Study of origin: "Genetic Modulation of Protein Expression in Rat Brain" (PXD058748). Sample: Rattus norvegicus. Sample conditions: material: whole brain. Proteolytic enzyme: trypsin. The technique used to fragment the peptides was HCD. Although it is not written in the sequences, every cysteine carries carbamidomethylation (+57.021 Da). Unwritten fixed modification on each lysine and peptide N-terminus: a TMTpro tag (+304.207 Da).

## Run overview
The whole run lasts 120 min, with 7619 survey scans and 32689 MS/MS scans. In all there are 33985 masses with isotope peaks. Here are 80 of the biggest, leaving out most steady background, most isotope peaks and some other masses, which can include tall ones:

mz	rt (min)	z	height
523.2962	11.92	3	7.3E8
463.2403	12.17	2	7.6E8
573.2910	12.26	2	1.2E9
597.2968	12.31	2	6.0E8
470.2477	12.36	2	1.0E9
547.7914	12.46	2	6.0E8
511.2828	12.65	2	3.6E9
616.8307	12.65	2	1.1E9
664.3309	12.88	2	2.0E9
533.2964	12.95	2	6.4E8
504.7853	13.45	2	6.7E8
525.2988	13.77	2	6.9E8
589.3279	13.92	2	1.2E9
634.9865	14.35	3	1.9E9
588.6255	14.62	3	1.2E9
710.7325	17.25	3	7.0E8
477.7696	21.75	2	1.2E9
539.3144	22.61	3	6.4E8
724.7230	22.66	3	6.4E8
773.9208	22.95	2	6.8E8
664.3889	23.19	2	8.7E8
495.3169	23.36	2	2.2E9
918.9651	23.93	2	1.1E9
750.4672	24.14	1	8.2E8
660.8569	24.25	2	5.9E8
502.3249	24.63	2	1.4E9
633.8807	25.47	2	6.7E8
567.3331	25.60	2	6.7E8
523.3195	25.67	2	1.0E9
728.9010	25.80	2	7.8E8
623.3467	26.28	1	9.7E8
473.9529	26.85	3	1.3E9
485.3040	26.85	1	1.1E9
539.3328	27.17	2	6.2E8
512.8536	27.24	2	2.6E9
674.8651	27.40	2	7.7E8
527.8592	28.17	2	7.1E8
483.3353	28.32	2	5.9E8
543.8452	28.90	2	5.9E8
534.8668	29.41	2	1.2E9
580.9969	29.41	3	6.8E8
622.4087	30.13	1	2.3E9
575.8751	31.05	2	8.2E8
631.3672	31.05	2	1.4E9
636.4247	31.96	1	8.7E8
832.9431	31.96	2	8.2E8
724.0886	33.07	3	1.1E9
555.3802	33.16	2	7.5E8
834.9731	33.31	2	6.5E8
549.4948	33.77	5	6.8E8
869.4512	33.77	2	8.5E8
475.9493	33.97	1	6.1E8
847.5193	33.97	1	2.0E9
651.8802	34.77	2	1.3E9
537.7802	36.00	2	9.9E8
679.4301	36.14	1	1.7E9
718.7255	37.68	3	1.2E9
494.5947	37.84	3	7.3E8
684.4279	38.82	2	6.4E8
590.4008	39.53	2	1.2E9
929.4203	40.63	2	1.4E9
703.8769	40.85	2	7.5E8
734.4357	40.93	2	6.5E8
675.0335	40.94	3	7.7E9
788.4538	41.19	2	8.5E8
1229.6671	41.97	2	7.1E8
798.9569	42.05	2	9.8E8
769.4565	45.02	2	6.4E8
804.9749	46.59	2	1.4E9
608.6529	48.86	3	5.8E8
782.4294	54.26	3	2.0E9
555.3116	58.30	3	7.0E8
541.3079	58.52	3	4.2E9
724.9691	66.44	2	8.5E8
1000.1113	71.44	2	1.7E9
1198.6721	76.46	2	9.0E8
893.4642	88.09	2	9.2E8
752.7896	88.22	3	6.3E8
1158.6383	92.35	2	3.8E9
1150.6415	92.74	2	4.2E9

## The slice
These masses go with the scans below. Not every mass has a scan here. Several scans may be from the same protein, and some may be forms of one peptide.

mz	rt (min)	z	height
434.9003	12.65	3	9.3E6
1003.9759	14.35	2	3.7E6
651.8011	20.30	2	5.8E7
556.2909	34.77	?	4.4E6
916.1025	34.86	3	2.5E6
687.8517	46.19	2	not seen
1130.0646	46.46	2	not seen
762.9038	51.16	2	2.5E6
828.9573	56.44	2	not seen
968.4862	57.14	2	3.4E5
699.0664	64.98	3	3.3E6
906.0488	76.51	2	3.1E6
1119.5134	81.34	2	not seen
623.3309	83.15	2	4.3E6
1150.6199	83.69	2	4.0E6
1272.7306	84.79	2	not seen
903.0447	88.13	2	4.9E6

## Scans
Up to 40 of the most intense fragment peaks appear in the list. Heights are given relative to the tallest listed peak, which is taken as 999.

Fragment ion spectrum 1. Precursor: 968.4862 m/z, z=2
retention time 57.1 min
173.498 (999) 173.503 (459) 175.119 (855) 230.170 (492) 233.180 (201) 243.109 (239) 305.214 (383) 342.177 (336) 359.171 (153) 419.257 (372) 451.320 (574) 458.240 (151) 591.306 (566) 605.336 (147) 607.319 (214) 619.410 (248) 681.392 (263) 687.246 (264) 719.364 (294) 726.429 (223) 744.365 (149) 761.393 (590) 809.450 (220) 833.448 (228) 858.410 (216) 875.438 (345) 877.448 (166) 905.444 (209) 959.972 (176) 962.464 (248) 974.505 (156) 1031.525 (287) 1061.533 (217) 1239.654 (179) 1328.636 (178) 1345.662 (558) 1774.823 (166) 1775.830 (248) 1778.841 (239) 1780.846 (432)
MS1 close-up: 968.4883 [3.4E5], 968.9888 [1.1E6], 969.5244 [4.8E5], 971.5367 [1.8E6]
Interpretation: NGDQWGVNPGGFVER - secure, 99%
Fragment matches: 175.12 [y1], 305.21 [whole tag], 359.17 [internal-PGGF], 419.26 [b1], 458.24 [internal-PGGFV], 591.31 [b3], 607.32 [y5], 719.36 [b4], 744.37 [y7-NH3], 761.39 [y7], 858.41 [y8-NH3], 875.44 [y8], 877.45 [a5], 905.44 [b5], 959.97 [prec-NH3²⁺], 962.46 [b6], 974.51 [y9], 1031.53 [y10], 1061.53 [b7], 1328.64 [y12-NH3], 1345.66 [y12]

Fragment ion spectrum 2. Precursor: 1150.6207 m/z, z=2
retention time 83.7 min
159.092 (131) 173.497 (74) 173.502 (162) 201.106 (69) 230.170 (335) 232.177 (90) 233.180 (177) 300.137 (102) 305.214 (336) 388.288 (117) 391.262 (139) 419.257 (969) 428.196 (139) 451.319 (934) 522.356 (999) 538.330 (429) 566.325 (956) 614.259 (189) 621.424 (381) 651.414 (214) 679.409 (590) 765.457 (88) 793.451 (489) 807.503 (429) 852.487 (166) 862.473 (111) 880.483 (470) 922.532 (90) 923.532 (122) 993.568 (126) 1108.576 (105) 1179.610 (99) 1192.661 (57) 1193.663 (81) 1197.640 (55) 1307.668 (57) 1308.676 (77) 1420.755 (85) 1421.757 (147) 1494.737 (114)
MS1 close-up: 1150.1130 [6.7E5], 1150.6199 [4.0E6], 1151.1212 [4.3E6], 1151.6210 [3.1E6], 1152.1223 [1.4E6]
Interpretation: NFINSPMAQADWVAK - secure, 99%
Fragment matches: 159.09 [W immonium], 300.14 [internal-PMA], 305.21 [whole tag], 391.26 [a1], 419.26 [b1], 428.20 [internal-PMAQ], 451.32 [y1], 522.36 [y2], 538.33 [a2], 566.33 [b2], 614.26 [internal-PMAQAD], 621.42 [y3], 651.41 [a3], 679.41 [b3], 765.46 [a4], 793.45 [b4], 807.50 [y4], 852.49 [a5], 862.47 [b5-H2O], 880.48 [b5], 922.53 [y5], 993.57 [y6], 1108.58 [b7], 1179.61 [b8], 1192.66 [y8], 1193.66 [y8+i], 1307.67 [b9], 1308.68 [b9+i], 1420.76 [y10], 1421.76 [y10+i]

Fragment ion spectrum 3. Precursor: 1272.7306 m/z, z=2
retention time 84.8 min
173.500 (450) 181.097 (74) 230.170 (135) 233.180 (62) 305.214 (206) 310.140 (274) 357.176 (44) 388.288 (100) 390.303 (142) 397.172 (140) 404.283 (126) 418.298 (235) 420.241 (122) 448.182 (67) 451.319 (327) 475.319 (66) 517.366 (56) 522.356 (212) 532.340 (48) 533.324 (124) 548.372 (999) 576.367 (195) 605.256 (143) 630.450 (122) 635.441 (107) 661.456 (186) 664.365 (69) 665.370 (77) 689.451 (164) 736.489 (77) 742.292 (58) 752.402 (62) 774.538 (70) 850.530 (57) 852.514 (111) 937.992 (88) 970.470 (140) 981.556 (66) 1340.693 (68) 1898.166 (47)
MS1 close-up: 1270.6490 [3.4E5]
Interpretation: IGTIYEGTSNIQLNTIAK - secure, 99%
Fragment matches: 305.21 [whole tag], 390.30 [a1], 418.30 [b1], 451.32 [y1], 475.32 [b2], 522.36 [y2], 548.37 [a3], 576.37 [b3], 635.44 [y3], 661.46 [a4], 689.45 [b4], 736.49 [y4], 850.53 [y5], 852.51 [b5], 981.56 [b6], 1340.69 [b10]

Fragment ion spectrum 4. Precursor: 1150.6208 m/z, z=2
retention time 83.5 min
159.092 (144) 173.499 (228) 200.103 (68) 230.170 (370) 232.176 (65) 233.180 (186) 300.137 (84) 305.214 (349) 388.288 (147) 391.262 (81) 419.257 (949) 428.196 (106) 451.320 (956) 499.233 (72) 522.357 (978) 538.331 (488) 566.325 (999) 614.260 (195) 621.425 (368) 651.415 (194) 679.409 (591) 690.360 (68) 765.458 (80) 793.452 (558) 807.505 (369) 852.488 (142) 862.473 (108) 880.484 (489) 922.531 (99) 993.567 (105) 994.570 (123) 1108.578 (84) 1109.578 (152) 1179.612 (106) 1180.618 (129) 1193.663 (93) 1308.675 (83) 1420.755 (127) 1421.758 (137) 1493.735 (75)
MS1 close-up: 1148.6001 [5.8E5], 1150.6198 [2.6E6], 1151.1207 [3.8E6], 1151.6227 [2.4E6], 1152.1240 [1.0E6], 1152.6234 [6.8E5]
Same precursor as scan 2 and at about the same time. Shared peaks include that scan's b8, y1, y2, y3, y4, y5, y6 and y10.
Interpretation: NFINSPMAQADWVAK - secure, 99%
Fragment matches: 159.09 [W immonium], 200.10 [internal-AQ], 300.14 [internal-PMA], 305.21 [whole tag], 391.26 [a1], 419.26 [b1], 428.20 [internal-PMAQ], 451.32 [y1], 499.23 [internal-PMAQA], 522.36 [y2], 538.33 [a2], 566.33 [b2], 614.26 [internal-PMAQAD], 621.43 [y3], 651.42 [a3], 679.41 [b3], 765.46 [a4], 793.45 [b4], 807.51 [y4], 852.49 [a5], 862.47 [b5-H2O], 880.48 [b5], 922.53 [y5], 993.57 [y6], 994.57 [y6+i], 1108.58 [b7], 1179.61 [b8], 1180.62 [b8+i], 1420.76 [y10], 1421.76 [y10+i], 1493.74 [b11]

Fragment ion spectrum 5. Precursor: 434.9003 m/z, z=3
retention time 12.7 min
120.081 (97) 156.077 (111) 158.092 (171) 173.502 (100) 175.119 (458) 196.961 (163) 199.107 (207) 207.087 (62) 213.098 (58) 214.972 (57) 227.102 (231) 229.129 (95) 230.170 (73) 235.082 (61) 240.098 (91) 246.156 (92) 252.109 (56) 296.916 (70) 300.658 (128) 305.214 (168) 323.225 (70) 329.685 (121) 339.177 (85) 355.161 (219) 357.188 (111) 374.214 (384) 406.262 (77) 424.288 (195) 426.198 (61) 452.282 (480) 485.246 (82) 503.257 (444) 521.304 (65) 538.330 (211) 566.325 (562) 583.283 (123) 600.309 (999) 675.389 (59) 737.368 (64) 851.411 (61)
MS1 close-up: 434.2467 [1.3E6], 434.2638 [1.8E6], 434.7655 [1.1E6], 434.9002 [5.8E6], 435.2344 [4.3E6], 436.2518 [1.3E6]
Interpretation: FNHPEQAR - secure, 99%
Fragment matches: 120.08 [F immonium], 158.09 [y1-NH3], 175.12 [y1], 199.11 [internal-PE-CO], 227.10 [internal-PE], 229.13 [y2-NH3], 246.16 [y2], 252.11 [internal-NH], 300.66 [y5²⁺], 305.21 [whole tag], 355.16 [internal-PEQ], 357.19 [y3-NH3], 374.21 [y3], 424.29 [a1], 426.20 [internal-PEQA], 452.28 [b1], 485.25 [y4-H2O], 503.26 [y4], 538.33 [a2], 566.33 [b2], 583.28 [y5-NH3], 600.31 [y5], 675.39 [a3], 737.37 [y6], 851.41 [y7]

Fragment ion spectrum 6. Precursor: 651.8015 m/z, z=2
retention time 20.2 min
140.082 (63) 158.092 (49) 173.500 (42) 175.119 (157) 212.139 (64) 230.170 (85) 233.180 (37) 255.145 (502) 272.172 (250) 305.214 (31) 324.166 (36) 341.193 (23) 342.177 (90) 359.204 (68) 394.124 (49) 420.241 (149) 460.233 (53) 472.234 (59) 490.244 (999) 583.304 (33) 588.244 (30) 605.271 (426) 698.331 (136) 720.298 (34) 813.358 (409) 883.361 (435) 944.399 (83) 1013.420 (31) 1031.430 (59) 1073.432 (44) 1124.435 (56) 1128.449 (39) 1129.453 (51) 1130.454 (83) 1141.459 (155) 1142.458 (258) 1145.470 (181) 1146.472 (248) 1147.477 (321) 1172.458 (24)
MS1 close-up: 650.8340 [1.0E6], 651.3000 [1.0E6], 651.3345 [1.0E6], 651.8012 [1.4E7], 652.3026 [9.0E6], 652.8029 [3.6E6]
Interpretation: DYDDMSPR - secure, 99%
Fragment matches: 158.09 [y1-NH3], 175.12 [y1], 255.15 [y2-NH3], 272.17 [y2], 305.21 [whole tag], 341.19 [y3-H2O], 342.18 [y3-NH3], 359.20 [y3], 394.12 [internal-YDD], 420.24 [b1], 472.23 [y4-H2O], 490.24 [y4], 583.30 [b2], 588.24 [y5-NH3], 605.27 [y5], 698.33 [b3], 720.30 [y6], 813.36 [b4], 883.36 [y7], 944.40 [b5], 1013.42 [b6-H2O], 1031.43 [b6]

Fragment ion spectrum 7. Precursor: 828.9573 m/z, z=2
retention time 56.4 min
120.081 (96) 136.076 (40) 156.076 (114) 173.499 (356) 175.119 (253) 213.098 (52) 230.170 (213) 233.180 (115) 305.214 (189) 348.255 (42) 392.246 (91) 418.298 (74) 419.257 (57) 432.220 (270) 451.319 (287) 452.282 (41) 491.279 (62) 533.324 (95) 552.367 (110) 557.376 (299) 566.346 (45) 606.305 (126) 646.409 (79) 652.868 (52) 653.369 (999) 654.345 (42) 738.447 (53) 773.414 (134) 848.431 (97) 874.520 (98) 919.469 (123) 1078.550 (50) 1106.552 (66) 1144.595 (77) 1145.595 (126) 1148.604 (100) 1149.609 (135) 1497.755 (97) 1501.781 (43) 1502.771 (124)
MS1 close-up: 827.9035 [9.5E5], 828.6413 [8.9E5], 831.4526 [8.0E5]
Interpretation: GEDLEAWTK - secure, 99%
Fragment matches: 305.21 [whole tag], 451.32 [y1], 491.28 [b2], 552.37 [y2], 606.31 [b3], 738.45 [y3], 848.43 [b5], 919.47 [b6], 1149.61 [y7-NH3]

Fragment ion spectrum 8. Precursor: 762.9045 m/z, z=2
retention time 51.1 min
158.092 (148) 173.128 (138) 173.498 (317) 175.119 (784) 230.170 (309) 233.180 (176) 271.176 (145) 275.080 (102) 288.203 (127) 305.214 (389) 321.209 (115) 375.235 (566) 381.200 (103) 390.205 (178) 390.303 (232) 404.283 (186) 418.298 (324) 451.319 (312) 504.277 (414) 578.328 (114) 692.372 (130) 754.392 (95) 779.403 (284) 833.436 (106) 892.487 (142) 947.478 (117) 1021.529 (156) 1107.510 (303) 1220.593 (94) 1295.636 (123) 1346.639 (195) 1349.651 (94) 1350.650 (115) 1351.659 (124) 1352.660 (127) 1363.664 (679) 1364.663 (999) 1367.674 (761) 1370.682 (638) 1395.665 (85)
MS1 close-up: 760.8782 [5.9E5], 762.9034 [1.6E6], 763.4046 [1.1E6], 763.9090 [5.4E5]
Interpretation: LCNSLEESIR - secure, 99%
Fragment matches: 158.09 [y1-NH3], 175.12 [y1], 271.18 [y2-NH3], 275.08 [internal-CN], 288.20 [y2], 305.21 [whole tag], 375.24 [y3], 390.30 [a1], 418.30 [b1], 504.28 [y4], 578.33 [b2], 692.37 [b3], 754.39 [prec-NH3²⁺], 779.40 [b4], 833.44 [y7], 892.49 [b5], 947.48 [y8], 1021.53 [b6], 1107.51 [y9]

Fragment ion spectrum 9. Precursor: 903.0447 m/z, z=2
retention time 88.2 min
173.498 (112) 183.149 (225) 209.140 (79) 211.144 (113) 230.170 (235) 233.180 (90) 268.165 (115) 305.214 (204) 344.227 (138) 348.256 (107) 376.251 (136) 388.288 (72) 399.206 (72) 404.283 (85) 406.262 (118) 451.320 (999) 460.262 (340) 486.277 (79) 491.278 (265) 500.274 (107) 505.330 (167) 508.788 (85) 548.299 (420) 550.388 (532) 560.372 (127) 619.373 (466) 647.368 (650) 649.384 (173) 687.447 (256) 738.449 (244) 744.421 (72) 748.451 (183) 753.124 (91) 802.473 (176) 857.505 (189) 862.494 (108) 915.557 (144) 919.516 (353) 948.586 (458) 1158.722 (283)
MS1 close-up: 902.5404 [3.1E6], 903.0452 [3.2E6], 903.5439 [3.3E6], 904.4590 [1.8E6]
Interpretation: ADGVPLPIGMVK - secure, 99%
Fragment matches: 183.15 [internal-PL-CO], 211.14 [internal-PL], 268.17 [internal-PIG], 305.21 [whole tag], 348.26 [a1], 376.25 [b1], 399.21 [internal-PIGM], 451.32 [y1], 491.28 [b2], 548.30 [b3], 550.39 [y2], 619.37 [a4], 647.37 [b4], 738.45 [y4], 744.42 [b5], 857.51 [b6], 948.59 [y6], 1158.72 [y8]

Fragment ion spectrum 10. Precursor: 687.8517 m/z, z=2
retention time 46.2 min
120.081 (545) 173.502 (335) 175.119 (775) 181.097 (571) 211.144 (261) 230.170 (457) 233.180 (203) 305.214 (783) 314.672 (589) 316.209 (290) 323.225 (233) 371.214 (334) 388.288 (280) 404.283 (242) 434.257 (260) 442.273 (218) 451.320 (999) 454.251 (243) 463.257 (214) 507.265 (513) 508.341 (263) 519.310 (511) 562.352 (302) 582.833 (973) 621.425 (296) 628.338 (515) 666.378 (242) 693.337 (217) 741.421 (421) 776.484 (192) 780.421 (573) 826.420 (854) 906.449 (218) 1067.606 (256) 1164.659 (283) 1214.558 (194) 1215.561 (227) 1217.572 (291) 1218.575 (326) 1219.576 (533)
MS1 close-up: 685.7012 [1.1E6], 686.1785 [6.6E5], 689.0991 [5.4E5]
Interpretation: EDGSVNFFR - secure, 99%
Fragment matches: 120.08 [F immonium], 175.12 [y1], 305.21 [whole tag], 434.26 [b1], 693.34 [b4], 826.42 [y7], 906.45 [b6]

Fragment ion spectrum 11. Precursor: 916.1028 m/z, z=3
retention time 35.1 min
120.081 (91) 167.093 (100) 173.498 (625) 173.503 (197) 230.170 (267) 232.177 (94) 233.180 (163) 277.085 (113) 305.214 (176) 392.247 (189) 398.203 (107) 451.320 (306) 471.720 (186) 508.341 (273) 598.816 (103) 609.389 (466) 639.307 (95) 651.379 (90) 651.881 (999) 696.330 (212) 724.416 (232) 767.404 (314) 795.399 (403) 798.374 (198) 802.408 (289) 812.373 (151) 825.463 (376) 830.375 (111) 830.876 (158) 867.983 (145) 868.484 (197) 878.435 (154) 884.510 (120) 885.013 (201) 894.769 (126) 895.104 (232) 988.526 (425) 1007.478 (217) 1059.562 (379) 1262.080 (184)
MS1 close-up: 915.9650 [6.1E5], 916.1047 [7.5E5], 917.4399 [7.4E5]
Interpretation: SCSGVM[Oxidation]EFSTSGHAYTDTGK - secure, 99%
Fragment matches: 120.08 [F immonium], 305.21 [whole tag], 392.25 [b1], 451.32 [y1], 508.34 [y2], 598.82 [y8²⁺], 609.39 [y3], 639.31 [b3], 696.33 [b4], 724.42 [y4], 767.40 [a5], 795.40 [b5], 825.46 [y5], 878.44 [b6-CH4SO], 894.77 [prec-CH4SO³⁺], 895.10 [prec-CH4SO³⁺+i], 988.53 [y6], 1007.48 [b7-CH4SO], 1059.56 [y7]

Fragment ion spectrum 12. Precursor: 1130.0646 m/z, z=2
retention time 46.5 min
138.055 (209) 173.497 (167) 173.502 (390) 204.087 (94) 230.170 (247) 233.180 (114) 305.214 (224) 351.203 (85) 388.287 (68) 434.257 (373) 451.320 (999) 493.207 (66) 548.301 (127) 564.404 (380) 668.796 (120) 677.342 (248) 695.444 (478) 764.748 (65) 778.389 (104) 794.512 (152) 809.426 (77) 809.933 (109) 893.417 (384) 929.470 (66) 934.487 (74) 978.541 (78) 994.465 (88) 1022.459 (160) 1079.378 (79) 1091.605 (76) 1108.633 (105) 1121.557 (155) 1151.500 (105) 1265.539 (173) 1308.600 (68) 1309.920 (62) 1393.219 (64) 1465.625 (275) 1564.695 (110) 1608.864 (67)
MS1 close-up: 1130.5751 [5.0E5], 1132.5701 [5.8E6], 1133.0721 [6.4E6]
Interpretation: ENETDEENAEVMIK - secure, 99%
Fragment matches: 305.21 [whole tag], 434.26 [b1], 451.32 [y1], 548.30 [b2], 564.40 [y2], 677.34 [b3], 695.44 [y3], 778.39 [b4], 794.51 [y4], 893.42 [b5], 994.47 [a6], 1022.46 [b6], 1091.61 [y7-NH3], 1108.63 [y7], 1121.56 [prec-NH3²⁺], 1151.50 [b7], 1265.54 [b8], 1465.63 [b10], 1564.70 [b11]

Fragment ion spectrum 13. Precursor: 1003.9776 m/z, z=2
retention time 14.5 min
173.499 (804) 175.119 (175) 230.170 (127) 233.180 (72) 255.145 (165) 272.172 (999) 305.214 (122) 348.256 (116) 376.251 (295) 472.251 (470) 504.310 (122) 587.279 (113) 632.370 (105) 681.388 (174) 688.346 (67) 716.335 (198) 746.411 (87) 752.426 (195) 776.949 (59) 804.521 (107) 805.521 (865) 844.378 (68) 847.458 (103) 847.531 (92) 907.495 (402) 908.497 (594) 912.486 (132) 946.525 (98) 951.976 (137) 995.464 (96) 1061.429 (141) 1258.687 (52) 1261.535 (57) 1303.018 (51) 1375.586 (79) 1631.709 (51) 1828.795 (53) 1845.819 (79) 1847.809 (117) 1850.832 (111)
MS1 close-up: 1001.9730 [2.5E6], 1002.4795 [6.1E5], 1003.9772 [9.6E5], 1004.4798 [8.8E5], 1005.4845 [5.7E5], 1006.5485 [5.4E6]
Interpretation: AQQNTVGCGAEDAEPR - secure, 99%
Fragment matches: 175.12 [y1], 255.15 [y2-NH3], 272.17 [y2], 305.21 [whole tag], 348.26 [a1], 376.25 [b1], 472.25 [y4], 504.31 [b2], 587.28 [y5], 632.37 [b3], 746.41 [b4], 844.38 [y8], 847.46 [b5], 946.53 [b6], 995.46 [prec-NH3²⁺], 1061.43 [y10], 1375.59 [y13], 1631.71 [y15]

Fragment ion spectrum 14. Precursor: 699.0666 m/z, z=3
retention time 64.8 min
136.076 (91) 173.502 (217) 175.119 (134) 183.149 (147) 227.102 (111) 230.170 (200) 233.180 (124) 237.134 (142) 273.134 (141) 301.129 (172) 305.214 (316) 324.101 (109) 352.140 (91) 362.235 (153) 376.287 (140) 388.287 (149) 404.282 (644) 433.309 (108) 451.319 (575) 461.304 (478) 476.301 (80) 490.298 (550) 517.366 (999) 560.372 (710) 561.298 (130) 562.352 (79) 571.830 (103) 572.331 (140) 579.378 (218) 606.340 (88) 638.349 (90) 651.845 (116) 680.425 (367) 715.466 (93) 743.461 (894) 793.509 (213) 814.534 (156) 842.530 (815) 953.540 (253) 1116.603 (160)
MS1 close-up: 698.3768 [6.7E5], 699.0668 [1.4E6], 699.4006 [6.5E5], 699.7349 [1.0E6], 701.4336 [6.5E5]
Interpretation: VLPEVHYCLTQK - secure, 99%
Fragment matches: 136.08 [Y immonium], 227.10 [internal-PE], 237.13 [internal-VH], 273.13 [internal-HY-CO], 301.13 [internal-HY], 305.21 [whole tag], 324.10 [internal-YC], 376.29 [a1], 404.28 [b1], 433.31 [y1-H2O], 451.32 [y1], 490.30 [b6²⁺], 517.37 [b2], 562.35 [y2-NH3], 571.83 [b7²⁺], 572.33 [b7²⁺+i], 579.38 [y2], 651.85 [b8²⁺], 680.43 [y3], 715.47 [a4], 743.46 [b4], 793.51 [y4], 814.53 [a5], 842.53 [b5], 953.54 [y5], 1116.60 [y6]

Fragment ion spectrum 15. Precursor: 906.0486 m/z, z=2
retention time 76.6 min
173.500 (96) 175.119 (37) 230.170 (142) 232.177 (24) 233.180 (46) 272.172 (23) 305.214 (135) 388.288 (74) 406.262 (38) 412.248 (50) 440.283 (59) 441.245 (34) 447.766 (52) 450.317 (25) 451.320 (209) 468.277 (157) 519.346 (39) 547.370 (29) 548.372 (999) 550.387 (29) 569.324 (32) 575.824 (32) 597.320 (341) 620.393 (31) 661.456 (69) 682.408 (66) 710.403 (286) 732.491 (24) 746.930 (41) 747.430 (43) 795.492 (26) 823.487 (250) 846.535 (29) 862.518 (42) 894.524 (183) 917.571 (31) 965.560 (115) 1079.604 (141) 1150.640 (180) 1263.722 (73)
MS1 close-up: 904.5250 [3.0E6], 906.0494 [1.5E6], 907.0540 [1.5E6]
Interpretation: YEILAANAIPK - secure, 99%
Fragment matches: 305.21 [whole tag], 440.28 [a1], 451.32 [y1], 468.28 [b1], 548.37 [y2], 569.32 [a2], 597.32 [b2], 661.46 [y3], 682.41 [a3], 710.40 [b3], 732.49 [y4], 795.49 [a4], 823.49 [b4], 846.54 [y5], 894.52 [b5], 917.57 [y6], 965.56 [b6], 1079.60 [b7], 1150.64 [b8], 1263.72 [b9]

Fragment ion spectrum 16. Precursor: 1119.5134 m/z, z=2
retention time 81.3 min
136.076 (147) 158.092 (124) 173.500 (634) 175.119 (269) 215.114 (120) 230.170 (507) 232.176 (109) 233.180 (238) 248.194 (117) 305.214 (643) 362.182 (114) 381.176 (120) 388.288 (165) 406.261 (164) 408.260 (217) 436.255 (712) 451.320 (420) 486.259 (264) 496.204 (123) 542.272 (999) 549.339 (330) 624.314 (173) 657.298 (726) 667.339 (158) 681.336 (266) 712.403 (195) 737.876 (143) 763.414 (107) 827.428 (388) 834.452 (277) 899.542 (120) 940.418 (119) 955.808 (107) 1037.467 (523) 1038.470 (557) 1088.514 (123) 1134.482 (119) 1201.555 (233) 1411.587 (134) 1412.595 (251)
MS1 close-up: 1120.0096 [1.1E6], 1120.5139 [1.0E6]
Interpretation: MLYDMENPPADDYFGR - secure, 99%
Fragment matches: 136.08 [Y immonium], 158.09 [y1-NH3], 175.12 [y1], 215.11 [y2-NH3], 305.21 [whole tag], 362.18 [y3-NH3], 381.18 [internal-PPAD], 408.26 [a1], 436.26 [b1], 496.20 [internal-PPADD], 542.27 [y4], 549.34 [b2], 657.30 [y5], 712.40 [b3], 827.43 [b4], 940.42 [y8], 1037.47 [y9], 1038.47 [y9+i], 1134.48 [y10-NH3], 1201.56 [b7], 1411.59 [y12]

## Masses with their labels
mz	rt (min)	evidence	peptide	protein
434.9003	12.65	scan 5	FNHPEQAR	Kif1a (or a close relative)
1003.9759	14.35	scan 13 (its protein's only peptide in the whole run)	AQQNTVGCGAEDAEPR	Fn3k (rests on one peptide)
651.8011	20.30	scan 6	DYDDMSPR	Hnrnpk
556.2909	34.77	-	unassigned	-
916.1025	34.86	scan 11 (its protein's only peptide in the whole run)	SCSGVM[Oxidation]EFSTSGHAYTDTGK	Vdac3 (rests on one peptide)
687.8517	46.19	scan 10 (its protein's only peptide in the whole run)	EDGSVNFFR	Fibcd1 (rests on one peptide)
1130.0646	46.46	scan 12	ENETDEENAEVMIK	Upf2
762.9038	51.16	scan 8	LCNSLEESIR	Upf2
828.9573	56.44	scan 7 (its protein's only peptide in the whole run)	GEDLEAWTK	Fat3 (rests on one peptide)
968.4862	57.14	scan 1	NGDQWGVNPGGFVER	Anks1b
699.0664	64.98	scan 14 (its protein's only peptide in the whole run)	VLPEVHYCLTQK	Galt (rests on one peptide)
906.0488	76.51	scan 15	YEILAANAIPK	Myh11
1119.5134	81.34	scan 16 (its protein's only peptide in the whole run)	MLYDMENPPADDYFGR	Lpp (rests on one peptide)
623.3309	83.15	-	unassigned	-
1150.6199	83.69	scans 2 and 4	NFINSPMAQADWVAK	Myh11
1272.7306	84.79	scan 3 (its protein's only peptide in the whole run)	IGTIYEGTSNIQLNTIAK	Acadsb (rests on one peptide)
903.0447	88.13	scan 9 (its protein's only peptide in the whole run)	ADGVPLPIGMVK	Icam1 (rests on one peptide)

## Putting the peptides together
- Scans 2, 4 and 15: 2 peptides of Myosin heavy chain 11 (Myh11, A0A8I5ZNN9). These scans cover residues 19-33 and 735-745 of its 1980 residues.
- Scans 8 and 12: 2 peptides of UPF2, regulator of nonsense mediated mRNA decay (Upf2, A0ABK0L3P4). These scans cover residues 995-1004 and 1090-1103 of its 1277 residues.